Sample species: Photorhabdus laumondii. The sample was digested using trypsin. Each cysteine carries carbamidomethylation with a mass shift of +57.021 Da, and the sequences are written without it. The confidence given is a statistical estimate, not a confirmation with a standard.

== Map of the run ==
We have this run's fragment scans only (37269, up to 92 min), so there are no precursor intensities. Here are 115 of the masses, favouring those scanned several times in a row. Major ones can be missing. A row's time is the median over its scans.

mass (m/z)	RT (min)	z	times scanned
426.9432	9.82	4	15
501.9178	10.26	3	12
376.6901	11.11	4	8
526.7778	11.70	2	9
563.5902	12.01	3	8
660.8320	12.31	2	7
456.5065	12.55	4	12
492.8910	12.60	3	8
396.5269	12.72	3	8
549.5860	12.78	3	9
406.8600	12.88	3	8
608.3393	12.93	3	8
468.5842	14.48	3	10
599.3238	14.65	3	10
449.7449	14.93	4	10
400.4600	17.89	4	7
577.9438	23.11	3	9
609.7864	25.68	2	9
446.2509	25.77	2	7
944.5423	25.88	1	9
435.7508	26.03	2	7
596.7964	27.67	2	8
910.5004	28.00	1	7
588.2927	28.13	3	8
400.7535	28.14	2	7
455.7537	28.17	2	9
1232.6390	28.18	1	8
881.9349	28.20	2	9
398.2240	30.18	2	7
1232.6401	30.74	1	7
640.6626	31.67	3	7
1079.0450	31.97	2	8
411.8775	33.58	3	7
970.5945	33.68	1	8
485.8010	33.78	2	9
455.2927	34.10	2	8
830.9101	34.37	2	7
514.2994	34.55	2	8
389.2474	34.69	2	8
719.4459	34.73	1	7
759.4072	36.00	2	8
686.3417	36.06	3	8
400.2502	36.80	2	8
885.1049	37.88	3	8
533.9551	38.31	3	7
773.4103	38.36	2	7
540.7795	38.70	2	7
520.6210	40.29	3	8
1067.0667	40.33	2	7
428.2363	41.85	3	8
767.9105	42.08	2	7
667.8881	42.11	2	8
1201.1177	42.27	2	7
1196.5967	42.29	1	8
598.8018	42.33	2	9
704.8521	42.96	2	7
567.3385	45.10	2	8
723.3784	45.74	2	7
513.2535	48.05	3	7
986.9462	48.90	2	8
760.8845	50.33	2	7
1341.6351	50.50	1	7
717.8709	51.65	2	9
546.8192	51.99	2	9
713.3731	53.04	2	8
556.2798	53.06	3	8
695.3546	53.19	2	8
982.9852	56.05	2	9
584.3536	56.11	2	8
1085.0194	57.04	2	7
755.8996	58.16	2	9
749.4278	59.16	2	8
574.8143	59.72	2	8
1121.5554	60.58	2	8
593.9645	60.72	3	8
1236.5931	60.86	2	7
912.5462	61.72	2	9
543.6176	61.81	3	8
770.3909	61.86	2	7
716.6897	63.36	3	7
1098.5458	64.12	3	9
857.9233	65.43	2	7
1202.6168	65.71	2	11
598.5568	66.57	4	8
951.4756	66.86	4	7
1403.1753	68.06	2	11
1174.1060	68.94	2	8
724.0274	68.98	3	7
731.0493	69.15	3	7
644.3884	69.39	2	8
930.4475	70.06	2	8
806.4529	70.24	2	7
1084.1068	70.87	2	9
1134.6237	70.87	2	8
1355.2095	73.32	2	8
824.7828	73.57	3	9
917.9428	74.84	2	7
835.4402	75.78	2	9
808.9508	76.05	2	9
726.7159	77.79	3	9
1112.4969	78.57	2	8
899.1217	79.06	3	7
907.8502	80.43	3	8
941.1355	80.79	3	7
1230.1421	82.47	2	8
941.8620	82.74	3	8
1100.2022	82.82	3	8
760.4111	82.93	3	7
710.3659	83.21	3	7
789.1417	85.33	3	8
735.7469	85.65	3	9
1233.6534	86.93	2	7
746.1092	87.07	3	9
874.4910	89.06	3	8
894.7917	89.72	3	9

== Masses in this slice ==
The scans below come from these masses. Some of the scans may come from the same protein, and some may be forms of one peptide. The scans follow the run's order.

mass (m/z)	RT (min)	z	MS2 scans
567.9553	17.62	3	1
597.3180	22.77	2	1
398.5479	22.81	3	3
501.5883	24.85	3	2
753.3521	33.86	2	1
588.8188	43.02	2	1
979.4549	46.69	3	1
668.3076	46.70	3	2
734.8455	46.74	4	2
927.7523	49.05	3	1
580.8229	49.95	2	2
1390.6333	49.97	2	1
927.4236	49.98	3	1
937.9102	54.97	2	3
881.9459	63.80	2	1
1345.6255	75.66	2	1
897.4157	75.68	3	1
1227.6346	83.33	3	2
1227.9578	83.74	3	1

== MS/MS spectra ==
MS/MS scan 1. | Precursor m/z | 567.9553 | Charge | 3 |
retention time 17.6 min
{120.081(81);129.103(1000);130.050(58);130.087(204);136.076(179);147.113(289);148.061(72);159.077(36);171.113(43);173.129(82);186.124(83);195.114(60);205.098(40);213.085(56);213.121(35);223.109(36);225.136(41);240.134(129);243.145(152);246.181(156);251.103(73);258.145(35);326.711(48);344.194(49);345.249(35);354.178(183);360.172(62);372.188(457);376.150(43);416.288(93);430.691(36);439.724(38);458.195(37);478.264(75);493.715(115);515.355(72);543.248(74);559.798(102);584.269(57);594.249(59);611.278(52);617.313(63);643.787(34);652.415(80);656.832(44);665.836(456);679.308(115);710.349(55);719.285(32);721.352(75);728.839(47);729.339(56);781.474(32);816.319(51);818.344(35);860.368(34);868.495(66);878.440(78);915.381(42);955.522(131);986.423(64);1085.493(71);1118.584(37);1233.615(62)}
Candidate peptides: none found

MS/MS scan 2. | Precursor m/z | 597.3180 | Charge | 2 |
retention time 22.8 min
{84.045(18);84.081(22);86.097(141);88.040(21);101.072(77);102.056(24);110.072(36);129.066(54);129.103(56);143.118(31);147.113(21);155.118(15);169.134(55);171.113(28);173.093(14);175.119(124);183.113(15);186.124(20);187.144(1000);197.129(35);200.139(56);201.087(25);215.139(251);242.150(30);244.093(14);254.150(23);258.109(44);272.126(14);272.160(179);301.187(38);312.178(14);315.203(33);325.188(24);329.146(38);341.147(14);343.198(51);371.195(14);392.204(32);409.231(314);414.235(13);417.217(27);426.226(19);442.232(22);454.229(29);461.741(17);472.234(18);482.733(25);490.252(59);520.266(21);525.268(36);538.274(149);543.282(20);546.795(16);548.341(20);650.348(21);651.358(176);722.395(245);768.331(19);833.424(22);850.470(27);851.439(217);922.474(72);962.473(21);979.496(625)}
Candidate peptides: {"TLGAEALEPHR": 0.99}
Protein: Energy-dependent translational throttle protein EttA (ettA, A0A6L9JRA0)
Peak assignments:
84.045	imm. E-H2O
86.097	imm. L/I
101.072	internal-GA-CO
102.056	imm. E
110.072	imm. H
129.066	internal-GA
143.118	internal-LG-CO
171.113	internal-LG
173.093	internal-AE-CO
175.119	y1
187.144	a2
197.129	b2-H2O
201.087	internal-AE
215.139	b2
242.150	internal-LGA
254.150	b3-H2O
258.109	internal-GAE
272.126	internal-AEA
272.160	b3
312.178	y2
315.203	a4
325.188	b4-H2O
329.146	internal-GAEA
343.198	b4
371.195	internal-LGAE
392.204	y3-NH3
409.231	y3
417.217	y7-H2O 2+
426.226	y7 2+
454.229	b5-H2O
461.741	y8 2+
490.252	y9 2+
520.266	y4-H2O
525.268	b6-H2O
538.274	y4
543.282	b6
546.795	y10 2+
651.358	y5
722.395	y6
833.424	y7-H2O
851.439	y7
922.474	y8
962.473	y9-NH3
979.496	y9

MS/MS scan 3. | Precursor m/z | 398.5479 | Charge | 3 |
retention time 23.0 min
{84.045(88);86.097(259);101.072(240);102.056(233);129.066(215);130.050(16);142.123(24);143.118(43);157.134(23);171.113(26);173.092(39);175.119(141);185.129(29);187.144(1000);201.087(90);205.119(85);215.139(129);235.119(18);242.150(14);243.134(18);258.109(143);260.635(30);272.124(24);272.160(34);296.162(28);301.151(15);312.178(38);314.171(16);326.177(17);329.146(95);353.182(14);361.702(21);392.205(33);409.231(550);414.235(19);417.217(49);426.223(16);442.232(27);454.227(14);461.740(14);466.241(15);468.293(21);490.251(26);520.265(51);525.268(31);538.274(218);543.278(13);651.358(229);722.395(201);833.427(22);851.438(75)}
The same neutral mass as scan 2, at another charge and at about the same time. Recurring here: scan 2's y3, y4, y5, y6, y7, y7 2+, y8 2+ and y9 2+.
Candidate peptides: {"TLGAEALEPHR": 0.99}
Protein: Energy-dependent translational throttle protein EttA (ettA, A0A6L9JRA0)
Peak assignments:
84.045	imm. E-H2O
86.097	imm. L/I
101.072	internal-GA-CO
102.056	imm. E
129.066	internal-GA
143.118	internal-LG-CO
157.134	internal-AL-CO
171.113	internal-LG
173.092	internal-AE-CO
175.119	y1
185.129	internal-AL
187.144	a2
201.087	internal-AE
205.119	y3 2+
215.139	b2
235.119	internal-PH
242.150	internal-LGA
243.134	internal-LE
258.109	internal-GAE
260.635	y4-H2O 2+
272.124	internal-AEA
272.160	b3
296.162	internal-EAL-H2O
312.178	y2
314.171	internal-EAL
329.146	internal-GAEA
361.702	y6 2+
392.205	y3-NH3
409.231	y3
417.217	y7-H2O 2+
426.223	y7 2+
454.227	b5-H2O
461.740	y8 2+
490.251	y9 2+
520.265	y4-H2O
525.268	b6-H2O
538.274	y4
543.278	b6
651.358	y5
722.395	y6
833.427	y7-H2O
851.438	y7

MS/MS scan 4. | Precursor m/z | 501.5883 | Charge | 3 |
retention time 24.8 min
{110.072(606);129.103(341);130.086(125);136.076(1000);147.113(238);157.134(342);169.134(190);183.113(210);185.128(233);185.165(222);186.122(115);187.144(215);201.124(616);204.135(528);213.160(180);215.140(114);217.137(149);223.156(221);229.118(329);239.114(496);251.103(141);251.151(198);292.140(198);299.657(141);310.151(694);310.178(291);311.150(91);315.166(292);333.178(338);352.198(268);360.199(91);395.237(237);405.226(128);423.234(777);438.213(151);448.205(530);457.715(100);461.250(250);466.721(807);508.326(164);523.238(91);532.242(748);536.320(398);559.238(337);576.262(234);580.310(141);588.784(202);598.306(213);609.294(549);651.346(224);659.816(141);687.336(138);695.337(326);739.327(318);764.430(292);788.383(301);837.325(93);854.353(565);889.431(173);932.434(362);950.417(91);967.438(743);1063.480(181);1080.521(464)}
Candidate peptides: {"IATHIIDYQDEGK": 0.99}
Protein: Energy-dependent translational throttle protein EttA (ettA, A0A6L9JRA0)
Peak assignments:
110.072	imm. H
129.103	y1-H2O
130.086	y1-NH3
136.076	imm. Y
147.113	y1
157.134	a2
185.128	b2
186.122	y2-H2O
201.124	internal-ID-CO
204.135	y2
223.156	internal-HI-CO
229.118	internal-ID
239.114	internal-TH
251.151	internal-HI
292.140	internal-ATH-H2O
310.151	internal-ATH
311.150	internal-ATH 13C
315.166	y3-H2O
333.178	y3
352.198	internal-THI
395.237	a4
405.226	b4-H2O
423.234	b4
448.205	y4
508.326	a5
536.320	b5
559.238	y5-NH3
576.262	y5
609.294	y10 2+
659.816	y11 2+
695.337	y12 2+
739.327	y6
764.430	b7
837.325	y7-NH3
854.353	y7
950.417	y8-NH3
967.438	y8
1080.521	y9

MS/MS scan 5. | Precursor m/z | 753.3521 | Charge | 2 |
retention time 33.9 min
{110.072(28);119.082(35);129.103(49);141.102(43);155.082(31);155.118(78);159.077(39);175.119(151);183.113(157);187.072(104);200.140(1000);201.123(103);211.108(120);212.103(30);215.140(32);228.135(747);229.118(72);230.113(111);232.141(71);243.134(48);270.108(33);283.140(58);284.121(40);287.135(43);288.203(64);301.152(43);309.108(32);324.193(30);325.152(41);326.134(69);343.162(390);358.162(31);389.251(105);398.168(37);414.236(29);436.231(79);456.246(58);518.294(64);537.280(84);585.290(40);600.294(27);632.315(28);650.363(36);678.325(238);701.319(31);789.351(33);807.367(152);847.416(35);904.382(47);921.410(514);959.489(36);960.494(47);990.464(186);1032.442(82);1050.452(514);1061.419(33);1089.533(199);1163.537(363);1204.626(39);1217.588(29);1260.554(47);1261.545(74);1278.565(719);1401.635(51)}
Candidate peptides: {"NLDLENECETLR": 0.99}
Protein: DNA-directed RNA polymerase subunit beta' (rpoC, Q7N9A3)
Peak assignments:
175.119	y1
200.140	a2
201.123	internal-LD-CO
211.108	b2-NH3
215.140	internal-TL
228.135	b2
229.118	internal-LD
243.134	internal-LE
288.203	y2
325.152	b3-H2O
326.134	b3-NH3
343.162	b3
358.162	internal-DLE
389.251	y3
456.246	b4
518.294	y4
585.290	b5
678.325	y5
789.351	y6-H2O
807.367	y6
904.382	y7-NH3
921.410	y7
1032.442	y8-H2O
1050.452	y8
1163.537	y9
1260.554	y10-H2O
1261.545	y10-NH3
1278.565	y10

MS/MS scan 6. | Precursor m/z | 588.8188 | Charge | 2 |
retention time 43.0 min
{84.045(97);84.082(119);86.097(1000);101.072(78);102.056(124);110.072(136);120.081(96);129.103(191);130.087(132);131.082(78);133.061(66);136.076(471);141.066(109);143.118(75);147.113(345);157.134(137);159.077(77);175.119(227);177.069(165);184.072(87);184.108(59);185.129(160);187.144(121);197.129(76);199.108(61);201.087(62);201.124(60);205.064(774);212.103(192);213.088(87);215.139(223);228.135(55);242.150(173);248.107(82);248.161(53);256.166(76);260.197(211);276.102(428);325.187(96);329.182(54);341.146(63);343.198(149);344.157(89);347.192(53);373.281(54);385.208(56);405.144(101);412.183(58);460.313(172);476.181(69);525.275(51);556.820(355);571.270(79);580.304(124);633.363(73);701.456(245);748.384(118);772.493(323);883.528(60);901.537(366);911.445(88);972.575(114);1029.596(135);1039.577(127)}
Candidate peptides: {"M[Oxidation]GAEAIQSLLK": 0.99}
Protein: DNA-directed RNA polymerase subunit beta' (rpoC, Q7N9A3)
Peak assignments:
84.045	imm. E-H2O
84.082	imm. K-NH3
86.097	imm. L/I
101.072	imm. Q
102.056	imm. E
129.103	y1-H2O
130.087	y1-NH3
141.066	b2-CH4SO
147.113	y1
157.134	internal-AI-CO
177.069	a2
185.129	internal-AI
201.087	internal-AE
201.124	internal-SL
205.064	b2
212.103	b3-CH4SO
242.150	internal-IQ
248.107	a3
260.197	y2
276.102	b3
329.182	internal-IQS
341.146	b4-CH4SO
373.281	y3
385.208	internal-AEAI
405.144	b4
412.183	b5-CH4SO
460.313	y4
476.181	b5
525.275	b6-CH4SO
556.820	prec-CH4SO 2+
580.304	prec-NH3 2+
701.456	y6
772.493	y7
883.528	y8-H2O
901.537	y8
972.575	y9
1029.596	y10

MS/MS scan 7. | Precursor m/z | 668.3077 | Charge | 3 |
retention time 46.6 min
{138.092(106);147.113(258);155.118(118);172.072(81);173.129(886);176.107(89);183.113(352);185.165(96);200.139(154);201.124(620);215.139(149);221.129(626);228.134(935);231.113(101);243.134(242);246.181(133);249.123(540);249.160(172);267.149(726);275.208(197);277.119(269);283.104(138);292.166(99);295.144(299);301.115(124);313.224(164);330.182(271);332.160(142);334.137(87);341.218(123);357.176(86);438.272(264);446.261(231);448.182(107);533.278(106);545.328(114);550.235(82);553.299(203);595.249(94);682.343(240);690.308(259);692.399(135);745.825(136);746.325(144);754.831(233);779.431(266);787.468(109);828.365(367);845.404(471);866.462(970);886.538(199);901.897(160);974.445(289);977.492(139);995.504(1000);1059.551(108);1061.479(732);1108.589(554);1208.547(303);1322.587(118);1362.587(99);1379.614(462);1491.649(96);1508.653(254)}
Candidate peptides: {"VTFFEGNFSEYEDYKK": 0.99}
Protein: Energy-dependent translational throttle protein EttA (ettA, A0A6L9JRA0)
Peak assignments:
147.113	y1
172.072	internal-GN
173.129	a2
183.113	b2-H2O
201.124	b2
221.129	internal-TF-CO
231.113	internal-TF-H2O
249.123	internal-TF
267.149	internal-FF-CO
275.208	y2
277.119	internal-FE
283.104	internal-EGN-H2O
292.166	internal-YK
295.144	internal-FF
301.115	internal-EGN
330.182	b3-H2O
334.137	internal-FEG
438.272	y3
448.182	internal-FEGN
553.299	y4
682.343	y5
690.308	y11 2+
745.825	y12-H2O 2+
746.325	y12-NH3 2+
754.831	y12 2+
828.365	y13 2+
845.404	y6
901.897	y14 2+
974.445	y7
1061.479	y8
1208.547	y9
1322.587	y10
1362.587	y11-NH3
1379.614	y11
1508.653	y12
Apparently also in the isolation window: AGVLESSFVAEVK, charge 2, m/z 668.36; its peaks: b3 228.134, y2 246.181, b4 341.218, y4 446.261, y5 545.328, y6 692.399, y7 779.431, y8 866.462, y9 995.504, y10 1108.589

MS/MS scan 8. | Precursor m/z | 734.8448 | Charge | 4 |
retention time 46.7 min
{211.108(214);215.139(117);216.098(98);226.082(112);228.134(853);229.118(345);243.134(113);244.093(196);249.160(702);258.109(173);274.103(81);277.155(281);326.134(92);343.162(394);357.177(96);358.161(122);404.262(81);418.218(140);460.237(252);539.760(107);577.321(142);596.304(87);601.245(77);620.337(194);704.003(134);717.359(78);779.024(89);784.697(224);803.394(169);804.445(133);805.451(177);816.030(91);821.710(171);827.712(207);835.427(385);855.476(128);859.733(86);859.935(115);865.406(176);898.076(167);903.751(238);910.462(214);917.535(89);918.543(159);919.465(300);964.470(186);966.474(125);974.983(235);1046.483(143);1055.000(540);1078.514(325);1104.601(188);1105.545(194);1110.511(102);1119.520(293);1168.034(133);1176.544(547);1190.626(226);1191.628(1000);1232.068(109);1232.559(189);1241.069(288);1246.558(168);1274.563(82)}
Candidate peptides: {"NLDLENECETLREELNETNSETKR": 0.99}
Protein: DNA-directed RNA polymerase subunit beta' (rpoC, Q7N9A3)
Peak assignments:
211.108	b2-NH3
215.139	internal-TL
216.098	internal-TN
226.082	internal-EN-H2O
228.134	b2
229.118	internal-LD
243.134	internal-LE
244.093	internal-EN
326.134	b3-NH3
343.162	b3
357.177	internal-LEN
358.161	internal-DLE
404.262	y3
418.218	y7 2+
539.760	y9 2+
596.304	y10 2+
620.337	y5
717.359	y6-NH3
784.697	y19 3+
803.394	y13 2+
827.712	y20 3+
835.427	y7
859.935	y14 2+
865.406	y21 3+
903.751	y22 3+
910.462	y15 2+
964.470	y8
966.474	y16-NH3 2+
974.983	y16 2+
1046.483	y17-NH3 2+
1055.000	y17 2+
1078.514	y9
1110.511	y18-H2O 2+
1119.520	y18 2+
1168.034	y19-NH3 2+
1176.544	y19 2+
1232.068	y20-H2O 2+
1232.559	y20-NH3 2+
1241.069	y20 2+

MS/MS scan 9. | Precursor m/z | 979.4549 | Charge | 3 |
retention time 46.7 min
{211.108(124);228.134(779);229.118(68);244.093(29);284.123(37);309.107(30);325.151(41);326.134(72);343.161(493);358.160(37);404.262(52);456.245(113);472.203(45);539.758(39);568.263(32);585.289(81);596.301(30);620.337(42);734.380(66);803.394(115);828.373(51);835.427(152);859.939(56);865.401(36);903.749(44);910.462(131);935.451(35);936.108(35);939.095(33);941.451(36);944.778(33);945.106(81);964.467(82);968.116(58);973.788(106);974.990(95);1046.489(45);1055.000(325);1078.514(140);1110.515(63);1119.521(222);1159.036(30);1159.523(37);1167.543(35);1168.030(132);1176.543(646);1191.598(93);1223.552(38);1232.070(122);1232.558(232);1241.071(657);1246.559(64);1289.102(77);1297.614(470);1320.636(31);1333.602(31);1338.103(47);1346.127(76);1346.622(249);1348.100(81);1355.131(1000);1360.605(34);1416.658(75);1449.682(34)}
The same neutral mass as scan 8, at another charge and at about the same time. Shared peaks include that scan's y15 2+, y16 2+, y17 2+, y18 2+, y19 2+, y20 2+, y21 3+ and y22 3+.
Candidate peptides: {"NLDLENECETLREELNETNSETKR": 0.99}
Protein: DNA-directed RNA polymerase subunit beta' (rpoC, Q7N9A3)
Peak assignments:
211.108	b2-NH3
228.134	b2
229.118	internal-LD
244.093	internal-EN
325.151	b3-H2O
326.134	b3-NH3
343.161	b3
358.160	internal-DLE
404.262	y3
456.245	b4
472.203	internal-DLEN
539.758	y9 2+
568.263	b5-NH3
585.289	b5
596.301	y10 2+
620.337	y5
734.380	y6
803.394	y13 2+
828.373	b7
835.427	y7
859.939	y14 2+
865.401	y21 3+
903.749	y22 3+
910.462	y15 2+
941.451	y23 3+
964.467	y8
973.788	prec-NH3 3+
974.990	y16 2+
1046.489	y17-NH3 2+
1055.000	y17 2+
1078.514	y9
1110.515	y18-H2O 2+
1119.521	y18 2+
1167.543	y19-H2O 2+
1168.030	y19-NH3 2+
1176.543	y19 2+
1191.598	y10
1232.558	y20-NH3 2+
1241.071	y20 2+
1289.102	y21-NH3 2+
1297.614	y21 2+
1320.636	y11
1449.682	y12

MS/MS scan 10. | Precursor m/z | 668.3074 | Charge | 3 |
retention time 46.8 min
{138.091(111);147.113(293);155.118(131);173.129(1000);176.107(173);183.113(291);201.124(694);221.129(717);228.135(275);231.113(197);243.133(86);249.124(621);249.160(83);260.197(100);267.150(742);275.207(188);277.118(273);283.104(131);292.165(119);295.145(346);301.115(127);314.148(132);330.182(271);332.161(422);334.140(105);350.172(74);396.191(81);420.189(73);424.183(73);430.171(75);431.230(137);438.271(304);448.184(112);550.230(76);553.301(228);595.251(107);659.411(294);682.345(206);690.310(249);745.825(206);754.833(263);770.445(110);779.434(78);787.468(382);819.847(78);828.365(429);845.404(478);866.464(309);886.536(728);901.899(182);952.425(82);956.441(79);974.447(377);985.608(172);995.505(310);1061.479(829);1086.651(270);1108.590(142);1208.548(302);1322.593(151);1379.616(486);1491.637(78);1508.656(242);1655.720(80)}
The same precursor as scan 7 and at about the same time. Recurring here: scan 7's y9, y10, y11, y11 2+, y12, y12 2+, y13 2+ and y14 2+.
Candidate peptides: {"VTFFEGNFSEYEDYKK": 0.99}
Protein: Energy-dependent translational throttle protein EttA (ettA, A0A6L9JRA0)
Peak assignments:
147.113	y1
173.129	a2
183.113	b2-H2O
201.124	b2
221.129	internal-TF-CO
231.113	internal-TF-H2O
249.124	internal-TF
267.150	internal-FF-CO
275.207	y2
277.118	internal-FE
283.104	internal-EGN-H2O
292.165	internal-YK
295.145	internal-FF
301.115	internal-EGN
330.182	b3-H2O
334.140	internal-FEG
396.191	internal-TFF
424.183	internal-FFE
438.271	y3
448.184	internal-FEGN
553.301	y4
682.345	y5
690.310	y11 2+
745.825	y12-H2O 2+
754.833	y12 2+
819.847	y13-NH3 2+
828.365	y13 2+
845.404	y6
901.899	y14 2+
952.425	y15 2+
956.441	y7-H2O
974.447	y7
1061.479	y8
1208.548	y9
1322.593	y10
1379.616	y11
1491.637	y12-NH3
1508.656	y12
1655.720	y13
Apparently also in the isolation window: AGVLESSFVAEVK, charge 2, m/z 668.36; its peaks: b3 228.135, y7 779.434, y8 866.464, y9 995.505, y10 1108.590

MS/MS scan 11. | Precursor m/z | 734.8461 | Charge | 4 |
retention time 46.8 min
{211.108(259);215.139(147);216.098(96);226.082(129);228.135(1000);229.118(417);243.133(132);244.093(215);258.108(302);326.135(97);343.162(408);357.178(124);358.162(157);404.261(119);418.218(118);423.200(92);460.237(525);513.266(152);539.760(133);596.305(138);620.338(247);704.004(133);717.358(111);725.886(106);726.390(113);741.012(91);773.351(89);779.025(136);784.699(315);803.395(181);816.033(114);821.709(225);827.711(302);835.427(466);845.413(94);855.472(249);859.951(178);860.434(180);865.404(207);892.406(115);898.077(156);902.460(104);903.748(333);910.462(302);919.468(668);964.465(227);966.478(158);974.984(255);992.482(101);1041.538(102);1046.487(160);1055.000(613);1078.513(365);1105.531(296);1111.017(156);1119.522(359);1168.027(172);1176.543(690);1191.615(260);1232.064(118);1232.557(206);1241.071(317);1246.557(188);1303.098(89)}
The same precursor as scan 8 and at about the same time. Shared peaks include scan 8's y17 2+, y18 2+, y19 2+, y19 3+, y20 2+, y20 3+, y21 3+ and y22 3+.
Candidate peptides: {"NLDLENECETLREELNETNSETKR": 0.99}
Protein: DNA-directed RNA polymerase subunit beta' (rpoC, Q7N9A3)
Peak assignments:
211.108	b2-NH3
215.139	internal-TL
216.098	internal-TN
226.082	internal-EN-H2O
228.135	b2
229.118	internal-LD
243.133	internal-LE
244.093	internal-EN
326.135	b3-NH3
343.162	b3
357.178	internal-LEN
358.162	internal-DLE
404.261	y3
418.218	y7 2+
539.760	y9 2+
596.305	y10 2+
620.338	y5
717.358	y6-NH3
784.699	y19 3+
803.395	y13 2+
827.711	y20 3+
835.427	y7
865.404	y21 3+
903.748	y22 3+
910.462	y15 2+
964.465	y8
966.478	y16-NH3 2+
974.984	y16 2+
1046.487	y17-NH3 2+
1055.000	y17 2+
1078.513	y9
1111.017	y18-NH3 2+
1119.522	y18 2+
1168.027	y19-NH3 2+
1176.543	y19 2+
1232.064	y20-H2O 2+
1232.557	y20-NH3 2+
1241.071	y20 2+

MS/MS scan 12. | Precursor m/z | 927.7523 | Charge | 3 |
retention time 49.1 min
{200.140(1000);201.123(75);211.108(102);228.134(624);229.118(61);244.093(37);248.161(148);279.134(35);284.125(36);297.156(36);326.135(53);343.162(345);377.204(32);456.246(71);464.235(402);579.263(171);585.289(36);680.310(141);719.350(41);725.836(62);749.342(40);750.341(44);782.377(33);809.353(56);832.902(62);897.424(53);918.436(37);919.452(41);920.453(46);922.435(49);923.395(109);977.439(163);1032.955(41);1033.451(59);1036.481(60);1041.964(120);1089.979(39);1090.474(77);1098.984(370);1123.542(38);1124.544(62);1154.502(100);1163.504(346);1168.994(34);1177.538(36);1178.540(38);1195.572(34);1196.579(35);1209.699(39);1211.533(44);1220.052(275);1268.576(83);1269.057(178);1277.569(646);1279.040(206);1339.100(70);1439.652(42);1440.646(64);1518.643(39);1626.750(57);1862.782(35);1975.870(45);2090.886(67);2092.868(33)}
Compared with scan 9, this peptide measures about 155.11 Da lighter. The peaks in common include scan 9's b2, b3, b4 and b5. Moved by the same mass: scan 9's y6 to 579.263 (y5 here), y7 to 680.310 (y6 here), y8 to 809.353 (y7 here), y9 to 923.395 (y8 here), y10 to 1036.481 (y9 here).
Candidate peptides: {"NLDLENECETLREELNETN[Deamidated]SETK": 0.99}
Protein: DNA-directed RNA polymerase subunit beta' (rpoC, Q7N9A3)
Peak assignments:
200.140	a2
201.123	internal-LD-CO
211.108	b2-NH3
228.134	b2
229.118	internal-LD
244.093	internal-EN
248.161	y2
326.135	b3-NH3
343.162	b3
377.204	y3
456.246	b4
464.235	y4
579.263	y5
585.289	b5
680.310	y6
725.836	y12 2+
782.377	y13 2+
809.353	y7
832.902	y14 2+
897.424	y15 2+
923.395	y8
977.439	y16 2+
1032.955	y17-H2O 2+
1033.451	y17-NH3 2+
1036.481	y9
1041.964	y17 2+
1089.979	y18-H2O 2+
1090.474	y18-NH3 2+
1098.984	y18 2+
1154.502	y19-H2O 2+
1163.504	y19 2+
1211.533	y20-NH3 2+
1220.052	y20 2+
1269.057	y21-NH3 2+
1277.569	y21 2+

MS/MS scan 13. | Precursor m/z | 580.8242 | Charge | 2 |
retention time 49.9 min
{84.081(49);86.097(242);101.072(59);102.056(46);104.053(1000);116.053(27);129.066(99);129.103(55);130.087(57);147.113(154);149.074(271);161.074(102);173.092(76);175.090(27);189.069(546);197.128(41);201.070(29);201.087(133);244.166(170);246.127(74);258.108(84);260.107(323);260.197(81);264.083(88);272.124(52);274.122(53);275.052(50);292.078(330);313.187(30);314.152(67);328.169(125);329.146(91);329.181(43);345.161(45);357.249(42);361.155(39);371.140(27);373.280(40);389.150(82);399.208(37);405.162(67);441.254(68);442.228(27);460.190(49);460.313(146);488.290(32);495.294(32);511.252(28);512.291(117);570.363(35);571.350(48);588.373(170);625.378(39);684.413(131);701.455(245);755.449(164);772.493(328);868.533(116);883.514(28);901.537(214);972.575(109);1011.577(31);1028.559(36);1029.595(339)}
Compared with scan 6, the neutral mass is about 15.99 Da lighter. Shared peaks include that scan's y2, y3, y4, y6, y7, y8, y9 and y10. Shifted by that mass: scan 6's b2 to 189.069, b3 to 260.107, b4 to 389.150, b5 to 460.190.
Candidate peptides: {"MGAEAIQSLLK": 0.99}
Protein: DNA-directed RNA polymerase subunit beta' (rpoC, Q7N9A3)
Peak assignments:
84.081	imm. K-NH3
86.097	imm. L/I
101.072	imm. Q
102.056	imm. E
104.053	imm. M
129.066	internal-GA
129.103	y1-H2O
130.087	y1-NH3
147.113	y1
161.074	a2
173.092	internal-AE-CO
189.069	b2
201.087	internal-AE
258.108	internal-GAE
260.107	b3
260.197	y2
272.124	internal-AEA
313.187	internal-AIQ
329.146	internal-GAEA
329.181	internal-IQS
361.155	a4
371.140	b4-H2O
373.280	y3
389.150	b4
442.228	internal-EAIQ
460.190	b5
460.313	y4
570.363	y5-H2O
571.350	y5-NH3
588.373	y5
701.455	y6
772.493	y7
901.537	y8
972.575	y9
1011.577	y10-H2O
1029.595	y10

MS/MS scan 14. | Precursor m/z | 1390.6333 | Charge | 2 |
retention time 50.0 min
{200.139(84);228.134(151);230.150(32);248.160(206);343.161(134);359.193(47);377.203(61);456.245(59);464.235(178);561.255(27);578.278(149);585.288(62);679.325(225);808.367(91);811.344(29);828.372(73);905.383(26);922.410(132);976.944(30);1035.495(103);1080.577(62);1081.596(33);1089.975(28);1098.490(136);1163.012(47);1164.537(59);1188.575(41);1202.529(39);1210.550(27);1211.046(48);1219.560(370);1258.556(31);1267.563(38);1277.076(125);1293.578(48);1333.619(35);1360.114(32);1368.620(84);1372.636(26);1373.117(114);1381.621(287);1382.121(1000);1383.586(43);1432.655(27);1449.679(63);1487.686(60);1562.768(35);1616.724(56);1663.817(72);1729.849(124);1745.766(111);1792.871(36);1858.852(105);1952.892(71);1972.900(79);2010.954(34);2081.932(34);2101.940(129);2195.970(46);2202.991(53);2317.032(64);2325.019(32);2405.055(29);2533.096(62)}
Relative to scan 12, this peptide measures about 0.98 Da lighter. Shared peaks include scan 12's b2, b3, b4, b5, y2, y3 and y4. Moved by the same mass: scan 12's y5 to 578.278, y6 to 679.325, y7 to 808.367, y8 to 922.410, y9 to 1035.495.
Candidate peptides: {"NLDLENECETLREELNETNSETK": 0.99}
Protein: DNA-directed RNA polymerase subunit beta' (rpoC, Q7N9A3)
Peak assignments:
200.139	a2
228.134	b2
230.150	y2-H2O
248.160	y2
343.161	b3
359.193	y3-H2O
377.203	y3
456.245	b4
464.235	y4
561.255	y5-NH3
578.278	y5
585.288	b5
679.325	y6
808.367	y7
811.344	b7-NH3
828.372	b7
905.383	y8-NH3
922.410	y8
976.944	y16 2+
1035.495	y9
1089.975	y18-NH3 2+
1098.490	y18 2+
1163.012	y19 2+
1164.537	y10
1202.529	b20 2+
1210.550	y20-H2O 2+
1211.046	y20-NH3 2+
1219.560	y20 2+
1277.076	y21 2+
1293.578	y11
1333.619	y22 2+
1381.621	prec-H2O 2+
1382.121	prec-NH3 2+
1432.655	y12-NH3
1449.679	y12
1487.686	b12
1562.768	y13
1616.724	b13
1663.817	y14
1745.766	b14
1792.871	y15
1858.852	b15
1952.892	y16
1972.900	b16
2081.932	y17
2101.940	b17
2195.970	y18
2202.991	b18
2317.032	b19
2325.019	y19
2533.096	b21

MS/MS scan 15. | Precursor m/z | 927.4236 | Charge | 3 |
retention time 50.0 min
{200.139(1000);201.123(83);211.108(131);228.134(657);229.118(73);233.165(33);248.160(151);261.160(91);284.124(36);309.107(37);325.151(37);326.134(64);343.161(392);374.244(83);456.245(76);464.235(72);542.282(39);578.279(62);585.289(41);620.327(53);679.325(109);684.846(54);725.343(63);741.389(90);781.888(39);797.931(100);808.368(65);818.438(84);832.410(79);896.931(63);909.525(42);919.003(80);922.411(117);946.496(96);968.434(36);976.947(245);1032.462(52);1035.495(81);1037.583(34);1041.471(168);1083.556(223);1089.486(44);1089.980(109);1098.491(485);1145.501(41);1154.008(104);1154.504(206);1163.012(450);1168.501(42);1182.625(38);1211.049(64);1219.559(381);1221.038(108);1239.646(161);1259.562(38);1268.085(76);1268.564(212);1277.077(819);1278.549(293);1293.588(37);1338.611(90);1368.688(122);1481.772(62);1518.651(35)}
The same neutral mass as scan 14, at another charge and at about the same time. The peaks in common include scan 14's y8, y9, y11, y16 2+, y18 2+, y19 2+, y20 2+ and y21 2+.
Candidate peptides: {"NLDLENECETLREELNETNSETK": 0.99}
Protein: DNA-directed RNA polymerase subunit beta' (rpoC, Q7N9A3)
Peak assignments:
200.139	a2
201.123	internal-LD-CO
211.108	b2-NH3
228.134	b2
229.118	internal-LD
248.160	y2
325.151	b3-H2O
326.134	b3-NH3
343.161	b3
456.245	b4
464.235	y4
578.279	y5
585.289	b5
679.325	y6
725.343	y12 2+
781.888	y13 2+
808.368	y7
832.410	y14 2+
896.931	y15 2+
922.411	y8
968.434	y16-NH3 2+
976.947	y16 2+
1032.462	y17-H2O 2+
1035.495	y9
1041.471	y17 2+
1089.486	y18-H2O 2+
1089.980	y18-NH3 2+
1098.491	y18 2+
1154.008	y19-H2O 2+
1154.504	y19-NH3 2+
1163.012	y19 2+
1211.049	y20-NH3 2+
1219.559	y20 2+
1268.564	y21-NH3 2+
1277.077	y21 2+
1293.588	y11
Apparently also in the isolation window: FLLLEGVHQSTVENLR, charge 2, m/z 928.01; its peaks: b2 261.160, b3 374.244, y7 818.438, b8 909.525, y8 946.496, b9 1037.583, y9 1083.556, y10 1182.625, y11 1239.646, y12 1368.688, y13 1481.772

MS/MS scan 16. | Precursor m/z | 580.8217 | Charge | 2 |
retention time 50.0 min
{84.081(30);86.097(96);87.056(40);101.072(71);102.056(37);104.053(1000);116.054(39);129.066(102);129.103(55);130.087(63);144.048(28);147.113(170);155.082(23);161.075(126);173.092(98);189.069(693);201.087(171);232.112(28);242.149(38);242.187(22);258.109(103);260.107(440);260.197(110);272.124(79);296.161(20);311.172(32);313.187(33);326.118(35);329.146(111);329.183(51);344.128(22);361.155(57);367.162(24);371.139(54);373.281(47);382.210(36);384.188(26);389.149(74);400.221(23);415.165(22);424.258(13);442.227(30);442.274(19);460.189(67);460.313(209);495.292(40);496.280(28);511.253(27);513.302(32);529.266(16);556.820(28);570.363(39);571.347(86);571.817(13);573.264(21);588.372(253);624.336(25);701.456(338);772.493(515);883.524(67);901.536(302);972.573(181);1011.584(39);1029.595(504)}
Same precursor as scan 13 and at about the same time. The peaks in common include scan 13's y3, y4, y5, y6, y7, y8, y9 and y10.
Candidate peptides: {"MGAEAIQSLLK": 0.99}
Protein: DNA-directed RNA polymerase subunit beta' (rpoC, Q7N9A3)
Peak assignments:
84.081	imm. K-NH3
86.097	imm. L/I
101.072	imm. Q
102.056	imm. E
104.053	imm. M
129.066	internal-GA
129.103	y1-H2O
130.087	y1-NH3
147.113	y1
161.075	a2
173.092	internal-AE-CO
189.069	b2
201.087	internal-AE
232.112	a3
242.149	internal-IQ
242.187	y2-H2O
258.109	internal-GAE
260.107	b3
260.197	y2
272.124	internal-AEA
311.172	internal-IQS-H2O
313.187	internal-AIQ
329.146	internal-GAEA
329.183	internal-IQS
361.155	a4
371.139	b4-H2O
373.281	y3
389.149	b4
400.221	internal-AIQS
442.227	internal-EAIQ
460.189	b5
460.313	y4
570.363	y5-H2O
571.347	y5-NH3
571.817	prec-H2O 2+
588.372	y5
701.456	y6
772.493	y7
883.524	y8-H2O
901.536	y8
972.573	y9
1011.584	y10-H2O
1029.595	y10

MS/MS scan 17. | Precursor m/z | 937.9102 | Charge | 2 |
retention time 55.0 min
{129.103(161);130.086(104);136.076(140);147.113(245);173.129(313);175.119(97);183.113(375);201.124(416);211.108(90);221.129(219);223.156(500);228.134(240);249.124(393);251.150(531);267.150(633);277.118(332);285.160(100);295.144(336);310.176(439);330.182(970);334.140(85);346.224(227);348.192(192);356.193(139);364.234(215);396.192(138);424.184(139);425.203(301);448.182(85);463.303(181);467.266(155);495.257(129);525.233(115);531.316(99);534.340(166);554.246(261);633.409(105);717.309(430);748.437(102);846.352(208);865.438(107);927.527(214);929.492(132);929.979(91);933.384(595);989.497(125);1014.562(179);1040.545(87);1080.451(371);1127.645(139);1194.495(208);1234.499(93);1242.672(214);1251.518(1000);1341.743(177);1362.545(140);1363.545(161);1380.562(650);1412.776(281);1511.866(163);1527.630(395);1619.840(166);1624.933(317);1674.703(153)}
Compared with scan 10, this peptide measures about 128.09 Da lighter. Shared peaks include that scan's b2 and y1. Moved by the same mass: that scan's y3 to 310.176 (y2 here), y4 to 425.203 (y3 here), y5 to 554.246 (y4 here), y6 to 717.309 (y5 here), y7 to 846.352 (y6 here).
Candidate peptides: {"VTFFEGNFSEYEDYK": 0.99}
Protein: Energy-dependent translational throttle protein EttA (ettA, A0A6L9JRA0)
Peak assignments:
129.103	y1-H2O
130.086	y1-NH3
136.076	imm. Y
147.113	y1
173.129	a2
183.113	b2-H2O
201.124	b2
221.129	internal-TF-CO
249.124	internal-TF
267.150	internal-FF-CO
277.118	internal-FE
295.144	internal-FF
310.176	y2
330.182	b3-H2O
334.140	internal-FEG
348.192	b3
396.192	internal-TFF
424.184	internal-FFE
425.203	y3
448.182	internal-FEGN
467.266	a4
495.257	b4
525.233	internal-TFFE
554.246	y4
717.309	y5
846.352	y6
933.384	y7
1080.451	y8
1194.495	y9
1234.499	y10-NH3
1251.518	y10
1362.545	y11-H2O
1363.545	y11-NH3
1380.562	y11
1527.630	y12
1674.703	y13
Apparently also in the isolation window: HILVAVDLSPESQVLVR, charge 2, m/z 938.04; its peaks: y1 175.119, b2 251.150, b3 364.234, b4 463.303, b5 534.340, b6 633.409, b7 748.437, y8 927.527, y9 1014.562, y10 1127.645, y11 1242.672, y12 1341.743, y13 1412.776, y15 1624.933

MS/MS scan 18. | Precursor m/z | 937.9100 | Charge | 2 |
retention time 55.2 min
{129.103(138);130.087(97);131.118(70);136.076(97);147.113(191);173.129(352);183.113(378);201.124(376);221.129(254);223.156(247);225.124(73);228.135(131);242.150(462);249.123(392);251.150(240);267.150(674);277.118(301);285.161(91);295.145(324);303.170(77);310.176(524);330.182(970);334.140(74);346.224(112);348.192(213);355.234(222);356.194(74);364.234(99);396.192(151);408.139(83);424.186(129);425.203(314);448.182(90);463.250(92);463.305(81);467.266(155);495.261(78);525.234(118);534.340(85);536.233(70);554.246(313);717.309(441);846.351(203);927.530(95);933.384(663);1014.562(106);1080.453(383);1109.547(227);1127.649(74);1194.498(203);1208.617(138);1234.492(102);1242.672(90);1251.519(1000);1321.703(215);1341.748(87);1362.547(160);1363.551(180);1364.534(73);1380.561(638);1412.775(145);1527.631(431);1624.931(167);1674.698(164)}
Same precursor as scan 17 and at about the same time. Recurring here: that scan's y6, y7, y8, y9, y10, y11, y12 and y13.
Candidate peptides: {"VTFFEGNFSEYEDYK": 0.99}
Protein: Energy-dependent translational throttle protein EttA (ettA, A0A6L9JRA0)
Peak assignments:
129.103	y1-H2O
130.087	y1-NH3
136.076	imm. Y
147.113	y1
173.129	a2
183.113	b2-H2O
201.124	b2
221.129	internal-TF-CO
249.123	internal-TF
267.150	internal-FF-CO
277.118	internal-FE
295.145	internal-FF
310.176	y2
330.182	b3-H2O
334.140	internal-FEG
348.192	b3
396.192	internal-TFF
408.139	internal-YED
424.186	internal-FFE
425.203	y3
448.182	internal-FEGN
467.266	a4
495.261	b4
525.234	internal-TFFE
536.233	y4-H2O
554.246	y4
717.309	y5
846.351	y6
933.384	y7
1080.453	y8
1194.498	y9
1234.492	y10-NH3
1251.519	y10
1362.547	y11-H2O
1363.551	y11-H2O 13C
1364.534	y11-H2O 13C2
1380.561	y11
1527.631	y12
1674.698	y13

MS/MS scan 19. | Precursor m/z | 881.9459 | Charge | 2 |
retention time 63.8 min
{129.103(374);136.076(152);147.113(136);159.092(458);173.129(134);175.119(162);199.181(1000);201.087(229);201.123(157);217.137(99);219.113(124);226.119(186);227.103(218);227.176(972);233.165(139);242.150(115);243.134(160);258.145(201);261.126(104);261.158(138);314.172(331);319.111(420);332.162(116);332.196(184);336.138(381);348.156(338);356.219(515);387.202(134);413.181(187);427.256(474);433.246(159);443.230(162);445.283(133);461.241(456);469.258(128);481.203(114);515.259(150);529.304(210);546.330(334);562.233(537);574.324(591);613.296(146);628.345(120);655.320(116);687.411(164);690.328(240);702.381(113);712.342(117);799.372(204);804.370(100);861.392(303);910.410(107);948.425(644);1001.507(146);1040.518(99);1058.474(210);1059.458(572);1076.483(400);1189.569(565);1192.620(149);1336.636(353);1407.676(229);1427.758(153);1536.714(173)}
Candidate peptides: {"LLEAFIQSGNKPEWM": 0.99}
Protein: DNA-directed RNA polymerase subunit beta' (rpoC, Q7N9A3)
Peak assignments:
159.092	imm. W
199.181	a2
201.087	internal-EA
219.113	internal-AF
227.103	internal-PE
227.176	b2
233.165	internal-FI-CO
242.150	internal-IQ
243.134	internal-LE
261.158	internal-FI
314.172	internal-LEA
332.196	internal-AFI
336.138	y2
348.156	internal-EAF
356.219	b3
387.202	internal-SGNK
413.181	internal-PEW
427.256	b4
461.241	internal-LEAF
546.330	a5
562.233	y4
574.324	b5
687.411	b6
690.328	y5
804.370	y6
861.392	y7
948.425	y8
1058.474	y9-H2O
1059.458	y9-NH3
1076.483	y9
1189.569	y10
1336.636	y11
1407.676	y12
1427.758	b13
1536.714	y13

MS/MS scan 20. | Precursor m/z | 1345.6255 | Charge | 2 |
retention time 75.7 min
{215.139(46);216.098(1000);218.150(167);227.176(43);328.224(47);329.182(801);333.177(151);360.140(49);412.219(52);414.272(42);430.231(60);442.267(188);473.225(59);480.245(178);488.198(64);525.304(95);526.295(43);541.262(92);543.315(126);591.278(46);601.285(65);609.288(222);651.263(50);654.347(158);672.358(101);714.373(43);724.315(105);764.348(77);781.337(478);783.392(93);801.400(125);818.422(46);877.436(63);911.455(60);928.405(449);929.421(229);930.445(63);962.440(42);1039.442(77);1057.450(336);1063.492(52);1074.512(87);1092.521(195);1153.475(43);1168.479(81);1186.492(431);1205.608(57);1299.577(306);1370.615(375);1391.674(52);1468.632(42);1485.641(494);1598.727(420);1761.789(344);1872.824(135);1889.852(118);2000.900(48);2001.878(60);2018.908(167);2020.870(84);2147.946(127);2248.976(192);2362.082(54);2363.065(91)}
Candidate peptides: {"SQILTEEQYLDALEEFGDEFDAK": 0.99}
Protein: DNA-directed RNA polymerase subunit beta' (rpoC, Q7N9A3)
Peak assignments:
215.139	internal-LT
216.098	b2
218.150	y2
227.176	internal-IL
328.224	internal-ILT
329.182	b3
333.177	y3
360.140	internal-TEE
414.272	a4
442.267	b4
473.225	internal-LTEE
480.245	y4
488.198	internal-TEEQ
525.304	b5-H2O
543.315	b5
591.278	y5-H2O
609.288	y5
654.347	b6-H2O
672.358	b6
724.315	y6
781.337	y7
783.392	b7-H2O
801.400	b7
911.455	b8-H2O
928.405	y8
929.421	y8 13C
1039.442	y9-H2O
1057.450	y9
1074.512	b9-H2O
1092.521	b9
1168.479	y10-H2O
1186.492	y10
1205.608	b10
1299.577	y11
1370.615	y12
1391.674	b12
1485.641	y13
1598.727	y14
1761.789	y15
1872.824	y16-NH3
1889.852	y16
2001.878	y17-NH3
2147.946	y18
2248.976	y19
2362.082	y20
2363.065	y20 13C

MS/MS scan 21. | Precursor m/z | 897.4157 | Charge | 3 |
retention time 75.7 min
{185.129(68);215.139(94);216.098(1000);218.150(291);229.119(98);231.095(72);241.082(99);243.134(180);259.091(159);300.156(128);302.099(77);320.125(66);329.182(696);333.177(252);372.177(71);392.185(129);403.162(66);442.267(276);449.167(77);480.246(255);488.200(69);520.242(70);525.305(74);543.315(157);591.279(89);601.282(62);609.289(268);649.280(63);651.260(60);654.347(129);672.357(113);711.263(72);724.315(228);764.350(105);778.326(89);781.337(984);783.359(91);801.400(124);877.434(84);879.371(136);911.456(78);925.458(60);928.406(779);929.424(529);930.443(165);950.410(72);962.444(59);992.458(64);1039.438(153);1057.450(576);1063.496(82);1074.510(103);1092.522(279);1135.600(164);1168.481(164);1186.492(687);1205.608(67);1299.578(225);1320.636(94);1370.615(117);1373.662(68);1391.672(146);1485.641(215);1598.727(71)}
Same neutral mass as scan 20, at another charge and at about the same time. Recurring here: scan 20's y7, y8, y9, y10, y11, y12, y13 and y14.
Candidate peptides: {"SQILTEEQYLDALEEFGDEFDAK": 0.99}
Protein: DNA-directed RNA polymerase subunit beta' (rpoC, Q7N9A3)
Peak assignments:
185.129	internal-AL
215.139	internal-LT
216.098	b2
218.150	y2
229.119	internal-LD
231.095	internal-TE
241.082	internal-EE-H2O
243.134	internal-LE
259.091	internal-EE
300.156	internal-LDA
302.099	internal-GDE
320.125	internal-FGD
329.182	b3
333.177	y3
372.177	internal-LEE
392.185	internal-YLD
442.267	b4
449.167	internal-EFGD
480.246	y4
488.200	internal-TEEQ
520.242	internal-QYLD
525.305	b5-H2O
543.315	b5
591.279	y5-H2O
609.289	y5
654.347	b6-H2O
672.357	b6
724.315	y6
781.337	y7
801.400	b7
911.456	b8-H2O
928.406	y8
929.424	y8 13C
930.443	y8 13C2
1039.438	y9-H2O
1057.450	y9
1092.522	b9
1168.481	y10-H2O
1186.492	y10
1205.608	b10
1299.578	y11
1320.636	b11
1370.615	y12
1373.662	b12-H2O
1391.672	b12
1485.641	y13
1598.727	y14

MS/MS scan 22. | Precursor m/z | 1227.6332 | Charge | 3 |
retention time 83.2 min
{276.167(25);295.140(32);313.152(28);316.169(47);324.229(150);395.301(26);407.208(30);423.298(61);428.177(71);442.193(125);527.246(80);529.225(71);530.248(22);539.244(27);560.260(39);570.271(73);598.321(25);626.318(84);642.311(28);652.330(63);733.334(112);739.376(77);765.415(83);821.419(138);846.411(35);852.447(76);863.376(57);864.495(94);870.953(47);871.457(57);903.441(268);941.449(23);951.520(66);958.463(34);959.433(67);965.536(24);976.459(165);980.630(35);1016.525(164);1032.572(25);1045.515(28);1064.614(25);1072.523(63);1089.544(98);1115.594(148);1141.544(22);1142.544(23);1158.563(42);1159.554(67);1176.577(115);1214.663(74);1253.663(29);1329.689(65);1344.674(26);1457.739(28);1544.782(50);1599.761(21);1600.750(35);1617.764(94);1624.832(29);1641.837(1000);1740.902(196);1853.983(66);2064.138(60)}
Candidate peptides: {"ALMMSTNNILSPASGEPIIVPSQDVVLGLYYMTR": 0.99}
Protein: DNA-directed RNA polymerase subunit beta' (rpoC, Q7N9A3)
Peak assignments:
276.167	y2
295.140	internal-PSQ-H2O
313.152	internal-PSQ
316.169	b3
324.229	internal-PII
407.208	y3
423.298	internal-PIIV
428.177	internal-PSQD
442.193	internal-PASGE
527.246	internal-PSQDV
539.244	internal-PASGEP
570.271	y4
626.318	internal-PSQDVV
733.334	y5
821.419	y14 2+
846.411	y6
863.376	b8
870.953	y15 2+
871.457	y15 2+ 13C
903.441	y7
959.433	b9-NH3
976.459	b9
1016.525	y8
1032.572	y18 2+
1072.523	b10-NH3
1089.544	b10
1115.594	y9
1158.563	b11-H2O
1159.554	b11-NH3
1176.577	b11
1214.663	y10
1329.689	y11
1344.674	b13
1457.739	y12
1544.782	y13
1599.761	b16-H2O
1600.750	b16-NH3
1617.764	b16
1641.837	y14
1740.902	y15
1853.983	y16
2064.138	y18

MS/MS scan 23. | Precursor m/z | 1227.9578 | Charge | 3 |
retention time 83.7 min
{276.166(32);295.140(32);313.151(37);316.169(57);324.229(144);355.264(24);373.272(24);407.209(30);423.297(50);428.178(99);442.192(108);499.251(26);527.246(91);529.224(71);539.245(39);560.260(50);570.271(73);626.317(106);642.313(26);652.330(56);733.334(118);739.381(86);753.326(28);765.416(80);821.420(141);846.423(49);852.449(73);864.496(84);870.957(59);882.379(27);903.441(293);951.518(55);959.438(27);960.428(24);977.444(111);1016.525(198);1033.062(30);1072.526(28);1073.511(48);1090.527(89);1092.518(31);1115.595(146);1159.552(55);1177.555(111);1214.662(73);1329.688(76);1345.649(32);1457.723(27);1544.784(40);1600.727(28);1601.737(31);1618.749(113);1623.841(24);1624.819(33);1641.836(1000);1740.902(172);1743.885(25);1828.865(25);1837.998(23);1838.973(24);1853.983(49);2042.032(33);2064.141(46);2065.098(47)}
Against scan 22, the neutral mass is about 0.97 Da heavier. The peaks in common include that scan's y11, y13, y14, y14 2+, y15, y15 2+, y16 and y18. Moved by the same mass: that scan's b9 to 977.444, b10 to 1090.527, b11 to 1177.555, b13 to 1345.649, b16 to 1618.749.
Candidate peptides: {"ALMMSTN[Deamidated]NILSPASGEPIIVPSQDVVLGLYYMTR": 0.60, "ALMMSTNN[Deamidated]ILSPASGEPIIVPSQDVVLGLYYMTR": 0.35}
The fragments leave the site open.
Protein: DNA-directed RNA polymerase subunit beta' (rpoC, Q7N9A3)
Peak assignments, taking the likeliest candidate:
276.166	y2
295.140	internal-PSQ-H2O
313.151	internal-PSQ
316.169	b3
324.229	internal-PII
407.209	y3
423.297	internal-PIIV
428.178	internal-PSQD
442.192	internal-PASGE
527.246	internal-PSQDV
539.245	internal-PASGEP
570.271	y4
626.317	internal-PSQDVV
733.334	y5
821.420	y14 2+
846.423	y6
870.957	y15 2+
903.441	y7
959.438	b9-H2O
960.428	b9-H2O 13C
977.444	b9
1016.525	y8
1072.526	b10-H2O
1073.511	b10-NH3
1090.527	b10
1115.595	y9
1159.552	b11-H2O
1177.555	b11
1214.662	y10
1329.688	y11
1345.649	b13
1544.784	y13
1600.727	b16-H2O
1601.737	b16-H2O 13C
1618.749	b16
1624.819	y14-NH3
1641.836	y14
1740.902	y15
1853.983	y16
2064.141	y18

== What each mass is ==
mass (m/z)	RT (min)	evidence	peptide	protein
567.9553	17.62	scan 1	unknown	-
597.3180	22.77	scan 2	TLGAEALEPHR	ettA
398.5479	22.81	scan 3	TLGAEALEPHR	ettA
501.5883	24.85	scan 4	IATHIIDYQDEGK	ettA
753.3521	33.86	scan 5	NLDLENECETLR	rpoC
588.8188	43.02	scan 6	M[Oxidation]GAEAIQSLLK	rpoC
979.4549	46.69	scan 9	NLDLENECETLREELNETNSETKR	rpoC
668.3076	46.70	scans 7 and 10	VTFFEGNFSEYEDYKK	ettA
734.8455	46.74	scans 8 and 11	NLDLENECETLREELNETNSETKR	rpoC
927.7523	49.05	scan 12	NLDLENECETLREELNETN[Deamidated]SETK	rpoC
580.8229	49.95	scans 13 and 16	MGAEAIQSLLK	rpoC
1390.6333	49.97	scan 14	NLDLENECETLREELNETNSETK	rpoC
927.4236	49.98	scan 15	NLDLENECETLREELNETNSETK	rpoC
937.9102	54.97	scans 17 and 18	VTFFEGNFSEYEDYK	ettA
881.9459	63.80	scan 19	LLEAFIQSGNKPEWM	rpoC
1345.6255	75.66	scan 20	SQILTEEQYLDALEEFGDEFDAK	rpoC
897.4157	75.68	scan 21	SQILTEEQYLDALEEFGDEFDAK	rpoC
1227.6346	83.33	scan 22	ALMMSTNNILSPASGEPIIVPSQDVVLGLYYMTR	rpoC
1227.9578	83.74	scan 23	ALMMSTN[Deamidated]NILSPASGEPIIVPSQDVVLGLYYMTR (site uncertain)	rpoC

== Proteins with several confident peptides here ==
- Scans 2, 3, 4, 7, 10, 17 and 18: 4 peptides of Energy-dependent translational throttle protein EttA (ettA, A0A6L9JRA0). These scans cover residues 507-535 and 537-547 of its 555 residues.
- Scans 5, 6, 8, 9, 11, 12, 13, 14, 15, 16, 19, 20, 21, 22 and 23: 7 peptides of DNA-directed RNA polymerase subunit beta' (rpoC, Q7N9A3). These scans cover residues 157-214, 223-237 and 482-515 of its 1406 residues.